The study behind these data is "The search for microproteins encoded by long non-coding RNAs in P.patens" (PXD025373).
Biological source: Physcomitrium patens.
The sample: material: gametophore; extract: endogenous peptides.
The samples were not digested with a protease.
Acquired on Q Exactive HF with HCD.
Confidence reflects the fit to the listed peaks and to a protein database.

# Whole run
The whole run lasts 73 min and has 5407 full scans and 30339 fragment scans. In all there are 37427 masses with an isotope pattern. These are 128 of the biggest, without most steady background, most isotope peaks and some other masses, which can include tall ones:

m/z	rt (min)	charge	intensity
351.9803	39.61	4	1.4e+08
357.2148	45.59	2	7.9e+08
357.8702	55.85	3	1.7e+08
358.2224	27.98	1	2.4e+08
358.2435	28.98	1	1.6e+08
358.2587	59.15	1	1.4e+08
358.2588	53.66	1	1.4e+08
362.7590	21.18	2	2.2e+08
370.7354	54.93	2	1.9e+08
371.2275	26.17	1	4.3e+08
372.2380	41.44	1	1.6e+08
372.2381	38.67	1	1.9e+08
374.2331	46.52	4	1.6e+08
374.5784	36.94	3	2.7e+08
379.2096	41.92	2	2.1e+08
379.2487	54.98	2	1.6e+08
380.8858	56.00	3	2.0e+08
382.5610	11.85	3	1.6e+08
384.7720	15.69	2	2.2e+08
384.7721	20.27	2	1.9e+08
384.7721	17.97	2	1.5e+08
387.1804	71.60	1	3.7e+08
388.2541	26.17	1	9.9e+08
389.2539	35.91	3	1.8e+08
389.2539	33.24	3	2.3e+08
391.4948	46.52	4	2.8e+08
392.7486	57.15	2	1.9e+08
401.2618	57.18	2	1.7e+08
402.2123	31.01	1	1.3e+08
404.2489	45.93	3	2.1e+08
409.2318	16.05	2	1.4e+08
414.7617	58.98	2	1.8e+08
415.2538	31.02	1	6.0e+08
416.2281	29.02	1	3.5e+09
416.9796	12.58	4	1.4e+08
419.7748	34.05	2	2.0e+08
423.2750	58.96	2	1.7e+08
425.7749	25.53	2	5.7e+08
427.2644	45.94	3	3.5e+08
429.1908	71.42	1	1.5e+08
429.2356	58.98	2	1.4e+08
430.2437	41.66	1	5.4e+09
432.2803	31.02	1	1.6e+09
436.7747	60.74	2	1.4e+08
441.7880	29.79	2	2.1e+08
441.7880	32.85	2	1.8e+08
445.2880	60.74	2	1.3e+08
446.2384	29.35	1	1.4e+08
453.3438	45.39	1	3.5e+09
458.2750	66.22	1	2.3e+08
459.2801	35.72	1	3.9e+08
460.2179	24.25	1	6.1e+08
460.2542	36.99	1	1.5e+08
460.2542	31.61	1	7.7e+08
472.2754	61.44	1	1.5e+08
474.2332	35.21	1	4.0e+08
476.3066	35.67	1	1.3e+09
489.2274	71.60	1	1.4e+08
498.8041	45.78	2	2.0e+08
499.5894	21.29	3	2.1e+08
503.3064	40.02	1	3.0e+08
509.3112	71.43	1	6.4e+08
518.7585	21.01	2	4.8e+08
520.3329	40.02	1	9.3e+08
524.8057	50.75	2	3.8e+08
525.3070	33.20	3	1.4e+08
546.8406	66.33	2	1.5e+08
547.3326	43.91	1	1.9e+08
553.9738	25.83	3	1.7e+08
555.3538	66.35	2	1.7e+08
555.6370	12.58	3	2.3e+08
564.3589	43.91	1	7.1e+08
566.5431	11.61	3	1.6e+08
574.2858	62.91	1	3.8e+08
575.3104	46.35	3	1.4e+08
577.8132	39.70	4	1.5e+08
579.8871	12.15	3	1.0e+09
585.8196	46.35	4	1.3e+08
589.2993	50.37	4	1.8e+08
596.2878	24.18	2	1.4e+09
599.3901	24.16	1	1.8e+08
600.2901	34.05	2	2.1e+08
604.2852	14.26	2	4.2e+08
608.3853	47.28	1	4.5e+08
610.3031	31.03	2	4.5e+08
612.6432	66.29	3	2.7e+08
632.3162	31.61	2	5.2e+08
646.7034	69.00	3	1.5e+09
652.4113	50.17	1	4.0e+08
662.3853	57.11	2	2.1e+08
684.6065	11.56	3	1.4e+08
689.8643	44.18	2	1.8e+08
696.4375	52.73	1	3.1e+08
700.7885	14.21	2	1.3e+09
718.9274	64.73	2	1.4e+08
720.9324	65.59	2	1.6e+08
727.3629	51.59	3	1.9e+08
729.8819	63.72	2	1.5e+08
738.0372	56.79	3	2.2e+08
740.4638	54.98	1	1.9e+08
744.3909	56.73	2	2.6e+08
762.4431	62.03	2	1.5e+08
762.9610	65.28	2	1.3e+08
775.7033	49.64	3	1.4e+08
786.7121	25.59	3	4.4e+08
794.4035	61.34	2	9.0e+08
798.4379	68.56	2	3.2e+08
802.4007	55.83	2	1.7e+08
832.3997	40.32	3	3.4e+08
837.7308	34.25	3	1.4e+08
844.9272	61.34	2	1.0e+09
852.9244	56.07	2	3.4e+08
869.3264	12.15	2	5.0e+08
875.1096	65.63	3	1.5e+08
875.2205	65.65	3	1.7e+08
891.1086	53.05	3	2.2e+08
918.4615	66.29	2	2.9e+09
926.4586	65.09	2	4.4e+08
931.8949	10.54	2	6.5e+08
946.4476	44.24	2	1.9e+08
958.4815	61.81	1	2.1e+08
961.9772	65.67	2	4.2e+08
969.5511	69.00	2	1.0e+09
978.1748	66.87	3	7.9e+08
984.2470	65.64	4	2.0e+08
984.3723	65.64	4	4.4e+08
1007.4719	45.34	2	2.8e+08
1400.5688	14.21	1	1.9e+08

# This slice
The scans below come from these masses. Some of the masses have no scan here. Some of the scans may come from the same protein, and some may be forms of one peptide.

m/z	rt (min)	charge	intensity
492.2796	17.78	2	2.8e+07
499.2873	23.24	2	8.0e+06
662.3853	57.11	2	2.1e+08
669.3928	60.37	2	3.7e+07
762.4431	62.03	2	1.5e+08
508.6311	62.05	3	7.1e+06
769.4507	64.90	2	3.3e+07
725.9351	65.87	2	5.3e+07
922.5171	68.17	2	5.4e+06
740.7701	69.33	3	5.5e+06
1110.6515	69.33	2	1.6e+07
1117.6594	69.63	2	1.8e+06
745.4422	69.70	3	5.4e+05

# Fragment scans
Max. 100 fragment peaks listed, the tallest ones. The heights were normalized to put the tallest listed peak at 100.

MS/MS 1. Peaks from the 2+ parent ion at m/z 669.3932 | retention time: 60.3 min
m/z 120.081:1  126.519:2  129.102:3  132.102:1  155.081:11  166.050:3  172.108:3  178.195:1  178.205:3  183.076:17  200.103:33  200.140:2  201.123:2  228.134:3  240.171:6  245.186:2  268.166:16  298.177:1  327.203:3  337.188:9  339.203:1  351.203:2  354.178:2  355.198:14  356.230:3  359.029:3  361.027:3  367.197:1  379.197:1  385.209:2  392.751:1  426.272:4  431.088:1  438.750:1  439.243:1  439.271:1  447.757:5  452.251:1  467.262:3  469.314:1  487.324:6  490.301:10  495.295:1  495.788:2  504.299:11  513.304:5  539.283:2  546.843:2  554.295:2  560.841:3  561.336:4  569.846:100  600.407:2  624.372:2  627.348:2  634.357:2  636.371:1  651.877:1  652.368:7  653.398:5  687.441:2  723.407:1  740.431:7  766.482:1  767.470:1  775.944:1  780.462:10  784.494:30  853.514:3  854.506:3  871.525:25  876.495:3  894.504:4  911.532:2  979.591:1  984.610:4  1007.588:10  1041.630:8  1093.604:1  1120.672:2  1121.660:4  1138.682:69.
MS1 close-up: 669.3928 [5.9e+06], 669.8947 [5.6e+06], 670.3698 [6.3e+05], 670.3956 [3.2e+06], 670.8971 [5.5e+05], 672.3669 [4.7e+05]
Suggested sequence: AQPGISPSLKNLL (99%)
Protein: a variant or close relative of Ultraviolet-B-repressible protein (PHYPA_007818, A0A2K1KK46)
Fragment matches:
- 132.10: y1
- 155.08: int(PG)
- 172.11: a2
- 183.08: b2-NH3
- 200.10: b2
- 200.14: int(NL-CO)
- 201.12: int(IS)
- 228.13: int(NL)
- 245.19: y2
- 268.17: int(PGI)
- 298.18: int(ISP)
- 354.18: b4
- 355.20: int(PGIS)
- 356.23: int(LKN)
- 385.21: int(ISPS)
- 392.75: y7++
- 426.27: int(PSLK)
- 452.25: int(PGISP)
- 467.26: b5
- 469.31: y4-H2O
- 487.32: y4
- 539.28: int(PGISPS)
- 554.30: b6
- 560.84: y11-H2O++
- 561.34: y11-NH3++
- 569.85: y11++
- 600.41: y5
- 653.40: int(PSLKNL)
- 687.44: y6
- 766.48: y7-H2O
- 767.47: y7-NH3
- 784.49: y7
- 853.51: y8-H2O
- 854.51: y8-NH3
- 871.53: y8
- 984.61: y9
- 1041.63: y10
- 1093.60: b11
- 1120.67: y11-H2O
- 1121.66: y11-NH3
- 1138.68: y11

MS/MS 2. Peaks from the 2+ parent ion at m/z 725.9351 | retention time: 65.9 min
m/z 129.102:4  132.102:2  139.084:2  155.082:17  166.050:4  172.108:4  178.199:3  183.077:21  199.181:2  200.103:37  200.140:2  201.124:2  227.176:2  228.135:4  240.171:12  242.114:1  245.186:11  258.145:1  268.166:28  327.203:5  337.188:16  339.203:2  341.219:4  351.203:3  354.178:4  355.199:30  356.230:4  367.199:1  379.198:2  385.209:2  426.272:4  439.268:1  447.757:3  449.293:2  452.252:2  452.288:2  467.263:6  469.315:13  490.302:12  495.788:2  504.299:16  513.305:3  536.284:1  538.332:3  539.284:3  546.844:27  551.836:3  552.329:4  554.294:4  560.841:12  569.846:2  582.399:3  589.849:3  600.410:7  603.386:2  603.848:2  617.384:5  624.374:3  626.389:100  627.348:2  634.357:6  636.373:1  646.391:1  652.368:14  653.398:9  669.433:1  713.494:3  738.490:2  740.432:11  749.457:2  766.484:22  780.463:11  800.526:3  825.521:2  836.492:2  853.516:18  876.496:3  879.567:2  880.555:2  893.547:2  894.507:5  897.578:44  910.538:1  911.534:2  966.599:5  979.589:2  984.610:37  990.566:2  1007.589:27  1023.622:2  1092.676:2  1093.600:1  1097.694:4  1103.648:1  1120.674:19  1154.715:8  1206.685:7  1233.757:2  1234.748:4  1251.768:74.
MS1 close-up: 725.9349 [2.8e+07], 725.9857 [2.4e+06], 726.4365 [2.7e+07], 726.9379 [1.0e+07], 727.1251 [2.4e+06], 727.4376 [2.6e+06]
Against scan 1, this peptide measures about 113.08 Da heavier. The peaks in common include that scan's b2, b4, b5, b6, b11, y1 and y2. Moved by the same mass, divided by the ion's charge: scan 1's y4 to 600.41 (y5 here), y5 to 713.49 (y6 here), y6 to 800.53 (y7 here), y7 to 897.58 (y8 here), y7++ to 449.29 (y8++ here).
Suggested sequence: AQPGISPSLKNLLL (99%)
Protein: a variant or close relative of Ultraviolet-B-repressible protein (PHYPA_007818, A0A2K1KK46)
Fragment matches:
- 132.10: y1
- 155.08: int(PG)
- 172.11: a2
- 183.08: b2-NH3
- 200.10: b2
- 200.14: int(NL-CO)
- 201.12: int(IS)
- 227.18: y2-H2O
- 228.14: int(NL)
- 245.19: y2
- 258.15: int(GIS)
- 268.17: int(PGI)
- 341.22: int(NLL)
- 354.18: b4
- 355.20: int(PGIS)
- 356.23: int(LKN)
- 385.21: int(ISPS)
- 426.27: int(PSLK)
- 439.27: a5
- 449.29: y8++
- 452.25: int(PGISP)
- 467.26: b5
- 469.32: int(LKNL)
- 536.28: b6-H2O
- 539.28: int(PGISPS)
- 554.29: b6
- 600.41: y5
- 603.85: b12++
- 617.38: y12-H2O++
- 626.39: y12++
- 653.40: int(PSLKNL)
- 713.49: y6
- 800.53: y7
- 879.57: y8-H2O
- 880.56: y8-NH3
- 897.58: y8
- 966.60: y9-H2O
- 984.61: y9
- 1093.60: b11
- 1097.69: y10
- 1154.72: y11
- 1206.69: b12
- 1233.76: y12-H2O
- 1234.75: y12-NH3
- 1251.77: y12

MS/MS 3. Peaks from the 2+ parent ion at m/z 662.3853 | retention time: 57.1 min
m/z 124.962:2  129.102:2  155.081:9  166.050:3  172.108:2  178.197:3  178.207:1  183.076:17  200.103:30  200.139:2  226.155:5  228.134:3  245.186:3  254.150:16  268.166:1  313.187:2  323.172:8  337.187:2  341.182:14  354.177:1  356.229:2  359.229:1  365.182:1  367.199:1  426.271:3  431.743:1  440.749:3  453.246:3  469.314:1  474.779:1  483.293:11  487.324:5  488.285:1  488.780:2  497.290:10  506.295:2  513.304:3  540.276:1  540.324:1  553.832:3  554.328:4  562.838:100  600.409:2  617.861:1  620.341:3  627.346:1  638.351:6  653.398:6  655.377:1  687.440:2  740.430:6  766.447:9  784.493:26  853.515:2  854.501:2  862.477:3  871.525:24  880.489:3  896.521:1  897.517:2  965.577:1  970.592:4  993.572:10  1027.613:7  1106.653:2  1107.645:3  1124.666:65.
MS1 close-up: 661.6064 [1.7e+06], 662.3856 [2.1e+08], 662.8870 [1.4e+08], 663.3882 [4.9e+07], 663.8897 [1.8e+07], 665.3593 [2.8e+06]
Suggested sequence: AQPGVSPSLKNLL (99%)
Protein: Ultraviolet-B-repressible protein (PHYPA_007818, A0A2K1KK46)
Fragment matches:
- 155.08: int(PG)
- 172.11: a2
- 183.08: b2-NH3
- 200.10: b2
- 200.14: int(NL-CO)
- 228.13: int(NL)
- 245.19: y2
- 254.15: int(PGV)
- 341.18: int(PGVS)
- 354.18: b4
- 356.23: int(LKN)
- 359.23: y3
- 426.27: int(PSLK)
- 453.25: b5
- 469.31: y4-H2O
- 487.32: y4
- 540.28: b6
- 553.83: y11-H2O++
- 554.33: y11-NH3++
- 562.84: y11++
- 600.41: y5
- 617.86: y12-H2O++
- 653.40: int(PSLKNL)
- 687.44: y6
- 784.49: y7
- 853.52: y8-H2O
- 854.50: y8-NH3
- 871.53: y8
- 970.59: y9
- 1027.61: y10
- 1106.65: y11-H2O
- 1107.65: y11-NH3
- 1124.67: y11

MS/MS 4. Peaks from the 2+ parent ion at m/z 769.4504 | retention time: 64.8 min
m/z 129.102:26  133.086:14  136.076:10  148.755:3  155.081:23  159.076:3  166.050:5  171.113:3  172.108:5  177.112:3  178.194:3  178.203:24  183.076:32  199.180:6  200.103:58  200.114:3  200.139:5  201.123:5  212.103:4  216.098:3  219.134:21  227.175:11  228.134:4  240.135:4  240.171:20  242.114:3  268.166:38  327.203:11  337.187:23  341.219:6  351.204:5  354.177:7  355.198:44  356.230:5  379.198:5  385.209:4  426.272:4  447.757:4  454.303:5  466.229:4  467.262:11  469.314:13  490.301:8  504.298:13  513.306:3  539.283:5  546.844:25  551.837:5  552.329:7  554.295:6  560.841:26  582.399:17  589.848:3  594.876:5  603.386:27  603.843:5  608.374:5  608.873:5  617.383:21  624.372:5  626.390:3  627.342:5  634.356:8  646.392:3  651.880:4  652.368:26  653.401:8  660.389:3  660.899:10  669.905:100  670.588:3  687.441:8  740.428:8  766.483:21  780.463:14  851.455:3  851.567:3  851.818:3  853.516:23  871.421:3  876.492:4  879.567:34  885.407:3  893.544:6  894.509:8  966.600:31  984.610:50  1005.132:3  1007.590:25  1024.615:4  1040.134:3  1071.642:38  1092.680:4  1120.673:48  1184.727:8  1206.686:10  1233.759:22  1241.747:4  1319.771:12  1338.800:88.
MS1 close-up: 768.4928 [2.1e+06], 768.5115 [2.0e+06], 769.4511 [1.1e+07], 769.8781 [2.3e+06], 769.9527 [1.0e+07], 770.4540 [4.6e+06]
Against scan 2, this peptide measures about 87.03 Da heavier. The peaks in common include that scan's b2, b4, b5, b6, b12 and b12++. Shifted by that mass: scan 2's y1 to 219.13 (y2 here), y5 to 687.44 (y6 here), y8 to 984.61 (y9 here), y9 to 1071.64 (y10 here), y10 to 1184.73 (y11 here).
Suggested sequence: AQPGISPSLKNLLLS (99%)
Protein: a variant or close relative of Ultraviolet-B-repressible protein (PHYPA_007818, A0A2K1KK46)
Fragment matches:
- 172.11: a2
- 183.08: b2-NH3
- 200.10: b2
- 201.12: y2-H2O
- 219.13: y2
- 268.17: int(PGI)
- 341.22: int(NLL)
- 354.18: b4
- 355.20: int(PGIS)
- 356.23: int(LKN)
- 385.21: int(ISPS)
- 426.27: int(PSLK)
- 454.30: int(NLLL)
- 467.26: b5
- 469.31: int(LKNL)
- 539.28: int(PGISPS)
- 554.30: b6
- 603.84: b12++
- 651.88: b13-NH3++
- 653.40: int(PSLKNL)
- 660.39: b13++
- 660.90: y13-H2O++
- 669.91: y13++
- 687.44: y6
- 851.46: b9
- 966.60: y9-H2O
- 984.61: y9
- 1071.64: y10
- 1184.73: y11
- 1206.69: b12
- 1241.75: y12
- 1319.77: b13
- 1338.80: y13

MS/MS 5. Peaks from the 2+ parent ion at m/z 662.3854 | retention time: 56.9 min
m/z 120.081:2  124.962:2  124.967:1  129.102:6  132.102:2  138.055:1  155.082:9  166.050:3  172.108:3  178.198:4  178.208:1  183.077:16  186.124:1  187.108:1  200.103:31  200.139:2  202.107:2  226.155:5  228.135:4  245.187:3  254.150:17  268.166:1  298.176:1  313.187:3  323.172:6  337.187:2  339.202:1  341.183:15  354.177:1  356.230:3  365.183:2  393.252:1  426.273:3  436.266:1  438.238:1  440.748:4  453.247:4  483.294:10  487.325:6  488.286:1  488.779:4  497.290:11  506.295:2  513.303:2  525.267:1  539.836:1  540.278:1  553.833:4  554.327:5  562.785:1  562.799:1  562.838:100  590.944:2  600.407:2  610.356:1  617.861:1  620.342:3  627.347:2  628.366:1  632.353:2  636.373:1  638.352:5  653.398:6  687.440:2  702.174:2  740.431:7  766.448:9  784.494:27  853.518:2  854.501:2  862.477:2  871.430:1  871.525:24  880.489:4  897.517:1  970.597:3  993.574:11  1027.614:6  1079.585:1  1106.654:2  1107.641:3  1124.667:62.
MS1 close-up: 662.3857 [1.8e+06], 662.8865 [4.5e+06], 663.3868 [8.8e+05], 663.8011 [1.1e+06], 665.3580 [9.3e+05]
The same precursor as scan 3 and at about the same time. Shared peaks include that scan's y5, y6, y7, y8, y9, y10, y11 and y11++.
Suggested sequence: AQPGVSPSLKNLL (99%)
Protein: Ultraviolet-B-repressible protein (PHYPA_007818, A0A2K1KK46)
Fragment matches:
- 132.10: y1
- 155.08: int(PG)
- 172.11: a2
- 183.08: b2-NH3
- 187.11: int(VS)
- 200.10: b2
- 200.14: int(NL-CO)
- 228.14: int(NL)
- 245.19: y2
- 254.15: int(PGV)
- 298.18: int(PSL)
- 341.18: int(PGVS)
- 354.18: b4
- 356.23: int(LKN)
- 426.27: int(PSLK)
- 436.27: y8++
- 438.24: int(PGVSP)
- 453.25: b5
- 487.33: y4
- 525.27: int(PGVSPS)
- 540.28: b6
- 553.83: y11-H2O++
- 554.33: y11-NH3++
- 562.84: y11++
- 600.41: y5
- 617.86: y12-H2O++
- 653.40: int(PSLKNL)
- 687.44: y6
- 784.49: y7
- 853.52: y8-H2O
- 854.50: y8-NH3
- 871.53: y8
- 970.60: y9
- 1027.61: y10
- 1079.59: b11
- 1106.65: y11-H2O
- 1107.64: y11-NH3
- 1124.67: y11

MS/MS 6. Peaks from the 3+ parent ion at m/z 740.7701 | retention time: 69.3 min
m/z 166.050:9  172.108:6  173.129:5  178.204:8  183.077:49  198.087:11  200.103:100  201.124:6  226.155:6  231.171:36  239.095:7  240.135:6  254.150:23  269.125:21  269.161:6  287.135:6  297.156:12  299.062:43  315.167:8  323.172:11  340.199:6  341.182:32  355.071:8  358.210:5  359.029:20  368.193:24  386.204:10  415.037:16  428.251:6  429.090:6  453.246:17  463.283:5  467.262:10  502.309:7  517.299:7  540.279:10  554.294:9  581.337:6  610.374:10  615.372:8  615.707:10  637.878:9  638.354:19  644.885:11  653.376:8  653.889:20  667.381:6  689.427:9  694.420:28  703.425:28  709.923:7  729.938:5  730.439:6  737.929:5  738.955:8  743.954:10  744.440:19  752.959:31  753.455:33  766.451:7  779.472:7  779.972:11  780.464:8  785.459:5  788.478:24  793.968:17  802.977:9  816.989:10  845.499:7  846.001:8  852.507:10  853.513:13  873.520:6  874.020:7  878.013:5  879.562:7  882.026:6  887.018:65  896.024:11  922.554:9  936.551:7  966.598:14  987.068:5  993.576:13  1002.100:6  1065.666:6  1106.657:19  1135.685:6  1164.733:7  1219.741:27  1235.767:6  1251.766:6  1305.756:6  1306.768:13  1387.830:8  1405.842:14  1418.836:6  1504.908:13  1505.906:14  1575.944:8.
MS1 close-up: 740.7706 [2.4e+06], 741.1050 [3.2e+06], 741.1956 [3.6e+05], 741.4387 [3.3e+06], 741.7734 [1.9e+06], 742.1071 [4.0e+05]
Relative to scan 5, the neutral mass is about 896.53 Da heavier. The peaks in common include scan 5's b2, b5 and b6.
Suggested sequence: AQPGVSPSLKNLLLSVVAGGTVL (90%)
Protein: Ultraviolet-B-repressible protein (PHYPA_007818, A0A2K1KK46)
Fragment matches:
- 172.11: a2
- 183.08: b2-NH3
- 200.10: b2
- 231.17: y2
- 254.15: int(PGV)
- 269.16: a3
- 287.14: int(AGGT)
- 297.16: b3
- 315.17: int(GGTV)
- 341.18: int(PGVS)
- 428.25: y5-H2O
- 453.25: b5
- 517.30: y6
- 540.28: b6
- 653.38: b13++
- 709.92: b14++
- 744.44: b15-H2O++
- 793.97: b16-H2O++
- 802.98: b16++
- 852.51: b17++
- 1002.10: y21-H2O++
- 1305.76: b13
- 1418.84: b14

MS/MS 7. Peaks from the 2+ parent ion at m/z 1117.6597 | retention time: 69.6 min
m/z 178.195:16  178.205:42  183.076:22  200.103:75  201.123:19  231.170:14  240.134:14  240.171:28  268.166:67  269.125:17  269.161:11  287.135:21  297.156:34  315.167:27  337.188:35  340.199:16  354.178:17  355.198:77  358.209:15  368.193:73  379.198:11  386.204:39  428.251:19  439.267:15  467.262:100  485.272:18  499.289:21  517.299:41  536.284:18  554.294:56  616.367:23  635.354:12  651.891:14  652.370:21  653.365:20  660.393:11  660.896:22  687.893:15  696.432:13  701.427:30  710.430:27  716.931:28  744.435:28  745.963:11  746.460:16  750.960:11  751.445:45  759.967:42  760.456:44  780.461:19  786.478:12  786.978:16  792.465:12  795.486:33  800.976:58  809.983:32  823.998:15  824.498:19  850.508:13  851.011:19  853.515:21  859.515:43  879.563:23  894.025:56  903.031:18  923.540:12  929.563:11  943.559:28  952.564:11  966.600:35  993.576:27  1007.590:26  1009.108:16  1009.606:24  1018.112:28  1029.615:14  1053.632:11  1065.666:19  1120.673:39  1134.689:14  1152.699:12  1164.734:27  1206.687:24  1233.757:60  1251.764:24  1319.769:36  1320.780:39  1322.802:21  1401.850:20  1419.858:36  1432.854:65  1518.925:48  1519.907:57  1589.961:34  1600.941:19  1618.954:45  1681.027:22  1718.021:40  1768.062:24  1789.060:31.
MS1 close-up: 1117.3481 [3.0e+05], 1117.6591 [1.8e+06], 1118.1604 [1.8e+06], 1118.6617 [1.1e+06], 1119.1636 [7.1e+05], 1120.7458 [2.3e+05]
Compared with scan 4, the neutral mass is about 696.42 Da heavier. Shared peaks include that scan's b2, b4, b5, b6, b12, b13 and b13++. Shifted by that mass, divided by the ion's charge: scan 4's y9 to 1681.03 (y17 here), y10 to 1768.06 (y18 here), y13++ to 1018.11 (y21++ here).
Suggested sequence: AQPGISPSLKNLLLSVVAGGTVL (99%)
Protein: a variant or close relative of Ultraviolet-B-repressible protein (PHYPA_007818, A0A2K1KK46)
Fragment matches:
- 183.08: b2-NH3
- 200.10: b2
- 201.12: int(IS)
- 231.17: y2
- 268.17: int(PGI)
- 269.16: a3
- 287.14: int(AGGT)
- 297.16: b3
- 315.17: int(GGTV)
- 354.18: b4
- 355.20: int(PGIS)
- 428.25: y5-H2O
- 439.27: a5
- 467.26: b5
- 499.29: y6-H2O
- 517.30: y6
- 536.28: b6-H2O
- 554.29: b6
- 616.37: y7
- 660.39: b13++
- 716.93: b14++
- 751.45: b15-H2O++
- 800.98: b16-H2O++
- 809.98: b16++
- 850.51: b17-H2O++
- 851.01: b17-H2O++ iso1
- 859.52: b17++
- 923.54: b19++
- 993.58: b21-H2O++
- 1009.11: y21-H2O++
- 1009.61: y21-NH3++
- 1018.11: y21++
- 1206.69: b12
- 1319.77: b13
- 1320.78: b13 iso1
- 1432.85: b14
- 1600.94: b16-H2O
- 1618.95: b16
- 1681.03: y17
- 1718.02: b17
- 1768.06: y18
- 1789.06: b18

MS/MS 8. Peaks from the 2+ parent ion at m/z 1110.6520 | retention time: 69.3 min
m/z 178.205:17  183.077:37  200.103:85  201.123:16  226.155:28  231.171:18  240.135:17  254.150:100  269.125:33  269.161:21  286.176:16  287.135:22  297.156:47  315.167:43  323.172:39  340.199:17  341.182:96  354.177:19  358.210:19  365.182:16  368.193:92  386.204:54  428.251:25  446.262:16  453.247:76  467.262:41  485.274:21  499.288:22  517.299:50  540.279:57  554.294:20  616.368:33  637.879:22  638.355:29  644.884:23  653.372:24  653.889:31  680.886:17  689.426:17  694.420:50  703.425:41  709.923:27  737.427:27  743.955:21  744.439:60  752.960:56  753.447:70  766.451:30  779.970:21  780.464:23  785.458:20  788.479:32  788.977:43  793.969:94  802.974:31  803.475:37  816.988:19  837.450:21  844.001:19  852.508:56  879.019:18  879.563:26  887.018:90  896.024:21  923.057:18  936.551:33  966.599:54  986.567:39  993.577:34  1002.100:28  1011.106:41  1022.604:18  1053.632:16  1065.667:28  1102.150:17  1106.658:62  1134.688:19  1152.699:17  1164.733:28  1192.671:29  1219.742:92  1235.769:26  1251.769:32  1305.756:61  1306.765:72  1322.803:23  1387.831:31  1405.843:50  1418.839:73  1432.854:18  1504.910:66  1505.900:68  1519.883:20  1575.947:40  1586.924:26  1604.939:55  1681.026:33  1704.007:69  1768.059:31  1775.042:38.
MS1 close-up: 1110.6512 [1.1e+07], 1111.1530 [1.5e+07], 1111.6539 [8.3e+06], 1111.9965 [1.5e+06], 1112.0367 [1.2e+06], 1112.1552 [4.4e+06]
The same neutral mass as scan 6, in a different charge state and at about the same time. Recurring here: scan 6's b6, b13, b14, b14++, b16++, b17++, y2 and y6.
Suggested sequence: AQPGVSPSLKNLLLSVVAGGTVL (99%)
Protein: Ultraviolet-B-repressible protein (PHYPA_007818, A0A2K1KK46)
Fragment matches:
- 183.08: b2-NH3
- 200.10: b2
- 201.12: int(SL)
- 231.17: y2
- 254.15: int(PGV)
- 269.16: a3
- 286.18: int(SVV)
- 287.14: int(AGGT)
- 297.16: b3
- 315.17: int(GGTV)
- 341.18: int(PGVS)
- 354.18: b4
- 428.25: y5-H2O
- 446.26: y5
- 453.25: b5
- 499.29: y6-H2O
- 517.30: y6
- 540.28: b6
- 616.37: y7
- 709.92: b14++
- 744.44: b15-H2O++
- 793.97: b16-H2O++
- 802.97: b16++
- 803.48: b16++ iso1
- 837.45: b9
- 844.00: b17-NH3++
- 852.51: b17++
- 879.02: b18-H2O++
- 986.57: b21-H2O++
- 1002.10: y21-H2O++
- 1011.11: y21++
- 1102.15: p-NH3++
- 1192.67: b12
- 1305.76: b13
- 1306.77: b13 iso1
- 1418.84: b14
- 1586.92: b16-H2O
- 1604.94: b16
- 1681.03: y17
- 1704.01: b17
- 1768.06: y18
- 1775.04: b18

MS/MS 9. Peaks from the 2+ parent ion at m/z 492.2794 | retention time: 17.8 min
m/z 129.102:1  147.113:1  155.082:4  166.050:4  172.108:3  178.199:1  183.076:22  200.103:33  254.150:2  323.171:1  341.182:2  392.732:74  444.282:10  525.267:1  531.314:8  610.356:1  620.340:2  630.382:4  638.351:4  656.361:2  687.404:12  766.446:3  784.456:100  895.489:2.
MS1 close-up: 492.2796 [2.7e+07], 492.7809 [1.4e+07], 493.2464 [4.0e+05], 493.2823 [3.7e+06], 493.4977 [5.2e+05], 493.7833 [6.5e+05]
Compared with scan 3, this peptide measures about 340.21 Da lighter. Recurring here: that scan's b2. Moved by the same mass: scan 3's y4 to 147.11 (y1 here), y7 to 444.28 (y4 here), y8 to 531.31 (y5 here), y9 to 630.38 (y6 here), y10 to 687.40 (y7 here).
Suggested sequence: AQPGVSPSLK (99%)
Protein: Ultraviolet-B-repressible protein (PHYPA_007818, A0A2K1KK46)
Fragment matches:
- 129.10: y1-H2O
- 147.11: y1
- 155.08: int(PG)
- 172.11: a2
- 183.08: b2-NH3
- 200.10: b2
- 254.15: int(PGV)
- 341.18: int(PGVS)
- 392.73: y8++
- 444.28: y4
- 525.27: int(PGVSPS)
- 531.31: y5
- 630.38: y6
- 687.40: y7
- 766.45: y8-H2O
- 784.46: y8
- 895.49: y9-NH3

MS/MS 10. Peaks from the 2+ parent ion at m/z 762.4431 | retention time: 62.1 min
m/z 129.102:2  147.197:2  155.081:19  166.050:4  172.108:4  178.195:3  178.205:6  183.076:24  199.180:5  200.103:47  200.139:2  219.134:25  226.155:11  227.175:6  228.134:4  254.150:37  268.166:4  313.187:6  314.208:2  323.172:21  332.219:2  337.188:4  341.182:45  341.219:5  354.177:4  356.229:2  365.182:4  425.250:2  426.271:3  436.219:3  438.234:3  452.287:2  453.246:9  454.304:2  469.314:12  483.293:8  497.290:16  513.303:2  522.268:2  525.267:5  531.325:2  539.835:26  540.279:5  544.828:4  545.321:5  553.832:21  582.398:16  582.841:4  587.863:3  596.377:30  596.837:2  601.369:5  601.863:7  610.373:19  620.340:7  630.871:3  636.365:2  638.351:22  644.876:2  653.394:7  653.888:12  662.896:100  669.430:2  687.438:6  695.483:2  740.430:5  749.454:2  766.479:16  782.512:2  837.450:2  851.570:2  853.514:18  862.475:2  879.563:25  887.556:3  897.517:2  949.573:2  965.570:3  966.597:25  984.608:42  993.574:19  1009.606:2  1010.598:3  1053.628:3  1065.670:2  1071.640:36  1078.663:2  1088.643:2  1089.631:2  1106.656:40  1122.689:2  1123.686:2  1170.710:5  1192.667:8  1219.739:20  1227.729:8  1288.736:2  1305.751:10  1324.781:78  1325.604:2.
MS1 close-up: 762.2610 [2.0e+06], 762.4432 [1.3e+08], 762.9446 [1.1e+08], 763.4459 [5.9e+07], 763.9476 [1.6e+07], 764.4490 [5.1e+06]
Compared with scan 5, this peptide measures about 200.12 Da heavier. Shared peaks include scan 5's b2, b4, b5 and b6. Shifted by that mass: scan 5's y1 to 332.22 (y3 here), y4 to 687.44 (y6 here), y6 to 887.56 (y8 here), y7 to 984.61 (y9 here), y8 to 1071.64 (y10 here).
Suggested sequence: AQPGVSPSLKNLLLS (99%)
Protein: Ultraviolet-B-repressible protein (PHYPA_007818, A0A2K1KK46)
Fragment matches:
- 155.08: int(PG)
- 172.11: a2
- 183.08: b2-NH3
- 199.18: int(LL-CO)
- 200.10: b2
- 200.14: int(NL-CO)
- 219.13: y2
- 227.18: int(LL)
- 228.13: int(NL)
- 254.15: int(PGV)
- 314.21: y3-H2O
- 332.22: y3
- 341.18: int(PGVS)
- 341.22: int(NLL)
- 354.18: b4
- 356.23: int(LKN)
- 425.25: a5
- 426.27: int(PSLK)
- 436.22: b5-NH3
- 438.23: int(PGVSP)
- 453.25: b5
- 454.30: int(NLLL)
- 469.31: int(LKNL)
- 522.27: b6-H2O
- 525.27: int(PGVSPS)
- 540.28: b6
- 596.84: b12++
- 653.39: int(PSLKNL)
- 653.89: y13-H2O++
- 662.90: y13++
- 669.43: y6-H2O
- 687.44: y6
- 782.51: y7-H2O
- 837.45: b9
- 887.56: y8
- 966.60: y9-H2O
- 984.61: y9
- 1053.63: y10-H2O
- 1071.64: y10
- 1170.71: y11
- 1192.67: b12
- 1227.73: y12
- 1288.74: b13-NH3
- 1305.75: b13
- 1324.78: y13

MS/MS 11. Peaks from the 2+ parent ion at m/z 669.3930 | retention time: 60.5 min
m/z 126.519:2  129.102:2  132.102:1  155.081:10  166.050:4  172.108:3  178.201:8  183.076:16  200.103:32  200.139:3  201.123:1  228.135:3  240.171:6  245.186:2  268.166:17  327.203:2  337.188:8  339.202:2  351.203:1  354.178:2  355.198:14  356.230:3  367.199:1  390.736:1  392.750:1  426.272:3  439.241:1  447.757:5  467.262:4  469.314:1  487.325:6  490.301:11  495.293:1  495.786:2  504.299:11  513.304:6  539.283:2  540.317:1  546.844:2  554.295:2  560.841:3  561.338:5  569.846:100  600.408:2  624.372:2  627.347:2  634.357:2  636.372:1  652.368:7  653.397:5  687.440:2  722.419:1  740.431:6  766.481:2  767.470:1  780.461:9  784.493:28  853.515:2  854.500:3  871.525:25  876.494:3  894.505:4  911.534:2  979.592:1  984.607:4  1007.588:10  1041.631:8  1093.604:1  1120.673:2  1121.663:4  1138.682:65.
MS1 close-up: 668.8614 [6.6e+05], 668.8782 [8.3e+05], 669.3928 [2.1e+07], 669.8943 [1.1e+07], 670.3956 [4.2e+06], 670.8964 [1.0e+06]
The same precursor as scan 1 and at about the same time. Recurring here: scan 1's y6, y7, y7++, y8, y9, y10, y11 and y11++.
Suggested sequence: AQPGISPSLKNLL (99%)
Protein: a variant or close relative of Ultraviolet-B-repressible protein (PHYPA_007818, A0A2K1KK46)
Fragment matches:
- 132.10: y1
- 155.08: int(PG)
- 172.11: a2
- 183.08: b2-NH3
- 200.10: b2
- 200.14: int(NL-CO)
- 201.12: int(IS)
- 228.14: int(NL)
- 245.19: y2
- 268.17: int(PGI)
- 354.18: b4
- 355.20: int(PGIS)
- 356.23: int(LKN)
- 392.75: y7++
- 426.27: int(PSLK)
- 467.26: b5
- 469.31: y4-H2O
- 487.33: y4
- 539.28: int(PGISPS)
- 540.32: int(PSLKN)
- 554.30: b6
- 560.84: y11-H2O++
- 561.34: y11-NH3++
- 569.85: y11++
- 600.41: y5
- 653.40: int(PSLKNL)
- 687.44: y6
- 766.48: y7-H2O
- 767.47: y7-NH3
- 784.49: y7
- 853.52: y8-H2O
- 854.50: y8-NH3
- 871.53: y8
- 984.61: y9
- 1041.63: y10
- 1093.60: b11
- 1120.67: y11-H2O
- 1121.66: y11-NH3
- 1138.68: y11

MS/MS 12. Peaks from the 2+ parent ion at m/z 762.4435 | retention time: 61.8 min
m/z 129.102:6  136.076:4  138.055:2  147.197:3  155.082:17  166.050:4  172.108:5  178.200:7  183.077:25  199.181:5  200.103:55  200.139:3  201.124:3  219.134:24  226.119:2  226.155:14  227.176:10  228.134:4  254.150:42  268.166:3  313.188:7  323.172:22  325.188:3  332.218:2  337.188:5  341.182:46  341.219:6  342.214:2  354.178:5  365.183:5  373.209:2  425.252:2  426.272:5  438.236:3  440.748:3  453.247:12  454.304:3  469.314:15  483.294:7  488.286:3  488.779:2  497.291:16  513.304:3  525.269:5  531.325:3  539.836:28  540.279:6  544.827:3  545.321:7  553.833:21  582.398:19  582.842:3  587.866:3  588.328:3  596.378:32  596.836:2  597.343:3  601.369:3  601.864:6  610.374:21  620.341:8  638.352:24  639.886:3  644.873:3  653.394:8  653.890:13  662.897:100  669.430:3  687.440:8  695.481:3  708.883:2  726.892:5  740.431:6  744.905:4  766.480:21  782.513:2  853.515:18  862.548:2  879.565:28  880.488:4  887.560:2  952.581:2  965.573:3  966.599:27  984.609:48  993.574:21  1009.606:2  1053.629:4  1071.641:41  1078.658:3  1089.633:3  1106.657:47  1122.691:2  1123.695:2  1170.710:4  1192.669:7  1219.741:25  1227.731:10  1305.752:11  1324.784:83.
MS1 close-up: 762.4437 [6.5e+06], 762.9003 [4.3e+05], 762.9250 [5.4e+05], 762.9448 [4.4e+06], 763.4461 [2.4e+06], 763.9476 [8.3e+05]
The same precursor as scan 10 and at about the same time. Shared peaks include scan 10's y6, y8, y9, y10, y11, y12, y13 and y13++.
Suggested sequence: AQPGVSPSLKNLLLS (99%)
Protein: Ultraviolet-B-repressible protein (PHYPA_007818, A0A2K1KK46)
Fragment matches:
- 155.08: int(PG)
- 172.11: a2
- 183.08: b2-NH3
- 199.18: int(LL-CO)
- 200.10: b2
- 200.14: int(NL-CO)
- 201.12: y2-H2O
- 219.13: y2
- 226.12: int(QP)
- 227.18: int(LL)
- 228.13: int(NL)
- 254.15: int(PGV)
- 332.22: y3
- 341.18: int(PGVS)
- 341.22: int(NLL)
- 354.18: b4
- 425.25: a5
- 426.27: int(PSLK)
- 438.24: int(PGVSP)
- 453.25: b5
- 454.30: int(NLLL)
- 469.31: int(LKNL)
- 525.27: int(PGVSPS)
- 540.28: b6
- 588.33: b12-NH3++
- 596.84: b12++
- 597.34: b12++ iso1
- 644.87: b13-NH3++
- 653.39: int(PSLKNL)
- 653.89: y13-H2O++
- 662.90: y13++
- 669.43: y6-H2O
- 687.44: y6
- 782.51: y7-H2O
- 887.56: y8
- 966.60: y9-H2O
- 984.61: y9
- 1053.63: y10-H2O
- 1071.64: y10
- 1170.71: y11
- 1192.67: b12
- 1227.73: y12
- 1305.75: b13
- 1324.78: y13

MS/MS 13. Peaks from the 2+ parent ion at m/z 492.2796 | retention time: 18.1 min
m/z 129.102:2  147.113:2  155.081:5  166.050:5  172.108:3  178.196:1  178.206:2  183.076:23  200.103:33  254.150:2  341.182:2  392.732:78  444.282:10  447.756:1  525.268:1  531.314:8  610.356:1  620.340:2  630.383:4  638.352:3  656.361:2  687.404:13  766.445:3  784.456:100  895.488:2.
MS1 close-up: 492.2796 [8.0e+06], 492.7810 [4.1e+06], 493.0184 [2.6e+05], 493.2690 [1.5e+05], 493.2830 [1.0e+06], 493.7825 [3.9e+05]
Same precursor as scan 9 and at about the same time. The peaks in common include scan 9's b2, y1, y4, y5, y6, y7, y8 and y8++.
Suggested sequence: AQPGVSPSLK (99%)
Protein: Ultraviolet-B-repressible protein (PHYPA_007818, A0A2K1KK46)
Fragment matches:
- 129.10: y1-H2O
- 147.11: y1
- 155.08: int(PG)
- 172.11: a2
- 183.08: b2-NH3
- 200.10: b2
- 254.15: int(PGV)
- 341.18: int(PGVS)
- 392.73: y8++
- 444.28: y4
- 447.76: y9-H2O++
- 525.27: int(PGVSPS)
- 531.31: y5
- 630.38: y6
- 687.40: y7
- 766.45: y8-H2O
- 784.46: y8
- 895.49: y9-NH3

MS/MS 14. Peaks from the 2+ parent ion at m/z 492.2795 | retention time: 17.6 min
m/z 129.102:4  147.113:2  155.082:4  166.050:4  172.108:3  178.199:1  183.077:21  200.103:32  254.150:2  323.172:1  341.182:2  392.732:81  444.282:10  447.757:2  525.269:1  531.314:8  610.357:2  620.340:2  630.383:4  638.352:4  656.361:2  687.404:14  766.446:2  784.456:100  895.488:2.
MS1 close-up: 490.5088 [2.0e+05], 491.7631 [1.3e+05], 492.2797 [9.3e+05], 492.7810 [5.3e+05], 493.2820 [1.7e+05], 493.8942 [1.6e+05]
The same precursor as scan 9 and at about the same time. Shared peaks include scan 9's b2, y1, y4, y5, y6, y7, y8 and y8++.
Suggested sequence: AQPGVSPSLK (99%)
Protein: Ultraviolet-B-repressible protein (PHYPA_007818, A0A2K1KK46)
Fragment matches:
- 129.10: y1-H2O
- 147.11: y1
- 155.08: int(PG)
- 172.11: a2
- 183.08: b2-NH3
- 200.10: b2
- 254.15: int(PGV)
- 341.18: int(PGVS)
- 392.73: y8++
- 444.28: y4
- 447.76: y9-H2O++
- 525.27: int(PGVSPS)
- 531.31: y5
- 630.38: y6
- 687.40: y7
- 766.45: y8-H2O
- 784.46: y8
- 895.49: y9-NH3

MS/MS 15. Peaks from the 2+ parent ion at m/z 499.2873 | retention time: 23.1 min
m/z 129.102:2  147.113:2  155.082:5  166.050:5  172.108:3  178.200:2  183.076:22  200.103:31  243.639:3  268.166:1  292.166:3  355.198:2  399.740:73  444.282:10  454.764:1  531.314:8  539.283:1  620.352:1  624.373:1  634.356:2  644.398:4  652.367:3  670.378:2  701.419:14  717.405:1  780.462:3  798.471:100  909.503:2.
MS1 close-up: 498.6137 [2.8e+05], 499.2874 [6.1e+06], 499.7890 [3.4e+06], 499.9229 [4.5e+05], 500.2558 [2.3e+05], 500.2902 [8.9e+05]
Relative to scan 11, the neutral mass is about 340.21 Da lighter. The peaks in common include that scan's b2. Moved by the same mass: that scan's y4 to 147.11 (y1 here), y7 to 444.28 (y4 here), y8 to 531.31 (y5 here), y9 to 644.40 (y6 here), y10 to 701.42 (y7 here).
Suggested sequence: AQPGISPSLK (99%)
Protein: a variant or close relative of Ultraviolet-B-repressible protein (PHYPA_007818, A0A2K1KK46)
Fragment matches:
- 129.10: y1-H2O
- 147.11: y1
- 155.08: int(PG)
- 172.11: a2
- 183.08: b2-NH3
- 200.10: b2
- 268.17: int(PGI)
- 355.20: int(PGIS)
- 399.74: y8++
- 444.28: y4
- 454.76: y9-H2O++
- 531.31: y5
- 539.28: int(PGISPS)
- 644.40: y6
- 701.42: y7
- 780.46: y8-H2O
- 798.47: y8
- 909.50: y9-NH3

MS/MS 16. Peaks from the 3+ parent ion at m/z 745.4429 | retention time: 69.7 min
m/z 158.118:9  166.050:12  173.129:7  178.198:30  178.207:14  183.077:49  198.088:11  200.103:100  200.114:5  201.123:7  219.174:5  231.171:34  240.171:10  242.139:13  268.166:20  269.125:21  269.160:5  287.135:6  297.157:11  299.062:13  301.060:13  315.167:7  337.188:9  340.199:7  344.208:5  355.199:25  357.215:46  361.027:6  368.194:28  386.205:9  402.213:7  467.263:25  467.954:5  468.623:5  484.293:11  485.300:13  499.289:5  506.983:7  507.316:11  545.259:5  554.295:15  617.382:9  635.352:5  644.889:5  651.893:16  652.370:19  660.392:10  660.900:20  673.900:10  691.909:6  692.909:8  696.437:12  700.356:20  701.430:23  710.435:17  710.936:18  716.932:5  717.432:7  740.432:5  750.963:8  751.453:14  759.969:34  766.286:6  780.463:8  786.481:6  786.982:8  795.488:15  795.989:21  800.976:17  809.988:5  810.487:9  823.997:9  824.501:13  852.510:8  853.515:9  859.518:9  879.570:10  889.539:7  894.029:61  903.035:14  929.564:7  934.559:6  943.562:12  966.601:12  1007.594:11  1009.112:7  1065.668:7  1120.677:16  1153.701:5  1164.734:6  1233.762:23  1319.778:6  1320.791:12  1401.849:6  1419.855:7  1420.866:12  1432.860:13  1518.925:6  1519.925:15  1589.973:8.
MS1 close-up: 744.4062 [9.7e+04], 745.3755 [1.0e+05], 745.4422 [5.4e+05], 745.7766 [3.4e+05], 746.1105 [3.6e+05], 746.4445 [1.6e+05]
Same neutral mass as scan 7, in a different charge state and at about the same time. Recurring here: scan 7's b6, b13, b13++, b14, b14++, b16++, b17++ and y2.
Suggested sequence: AQPGISPSLKNLLLSVVAGGTVL (90%)
Protein: a variant or close relative of Ultraviolet-B-repressible protein (PHYPA_007818, A0A2K1KK46)
Fragment matches:
- 183.08: b2-NH3
- 200.10: b2
- 231.17: y2
- 268.17: int(PGI)
- 269.16: a3
- 287.14: int(AGGT)
- 297.16: b3
- 315.17: int(GGTV)
- 355.20: int(PGIS)
- 357.22: int(SVVA)
- 467.26: b5
- 499.29: y6-H2O
- 554.30: b6
- 660.39: b13++
- 716.93: b14++
- 717.43: b14++ iso1
- 800.98: b16-H2O++
- 809.99: b16++
- 810.49: b16++ iso1
- 859.52: b17++
- 1009.11: y21-H2O++
- 1319.78: b13
- 1432.86: b14

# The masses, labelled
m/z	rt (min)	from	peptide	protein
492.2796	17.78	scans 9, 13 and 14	AQPGVSPSLK	Ultraviolet-B-repressible protein (A0A2K1KK46)
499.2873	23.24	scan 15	AQPGISPSLK	a variant or close relative of Ultraviolet-B-repressible protein (A0A2K1KK46)
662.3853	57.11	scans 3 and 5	AQPGVSPSLKNLL	Ultraviolet-B-repressible protein (A0A2K1KK46)
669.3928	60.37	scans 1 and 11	AQPGISPSLKNLL	a variant or close relative of Ultraviolet-B-repressible protein (A0A2K1KK46)
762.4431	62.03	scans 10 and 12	AQPGVSPSLKNLLLS	Ultraviolet-B-repressible protein (A0A2K1KK46)
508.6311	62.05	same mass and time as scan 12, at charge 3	AQPGVSPSLKNLLLS	Ultraviolet-B-repressible protein (A0A2K1KK46)
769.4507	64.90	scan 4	AQPGISPSLKNLLLS	a variant or close relative of Ultraviolet-B-repressible protein (A0A2K1KK46)
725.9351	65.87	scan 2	AQPGISPSLKNLLL	a variant or close relative of Ultraviolet-B-repressible protein (A0A2K1KK46)
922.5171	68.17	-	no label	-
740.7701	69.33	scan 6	AQPGVSPSLKNLLLSVVAGGTVL	Ultraviolet-B-repressible protein (A0A2K1KK46)
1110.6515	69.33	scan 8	AQPGVSPSLKNLLLSVVAGGTVL	Ultraviolet-B-repressible protein (A0A2K1KK46)
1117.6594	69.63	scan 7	AQPGISPSLKNLLLSVVAGGTVL	a variant or close relative of Ultraviolet-B-repressible protein (A0A2K1KK46)
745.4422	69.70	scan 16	AQPGISPSLKNLLLSVVAGGTVL	a variant or close relative of Ultraviolet-B-repressible protein (A0A2K1KK46)

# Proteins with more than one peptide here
- Scans 1, 2, 3, 4, 5, 6, 7, 8, 9, 10, 11, 12, 13, 14, 15 and 16: 9 peptides of Ultraviolet-B-repressible protein (PHYPA_007818, A0A2K1KK46) or of its close relatives.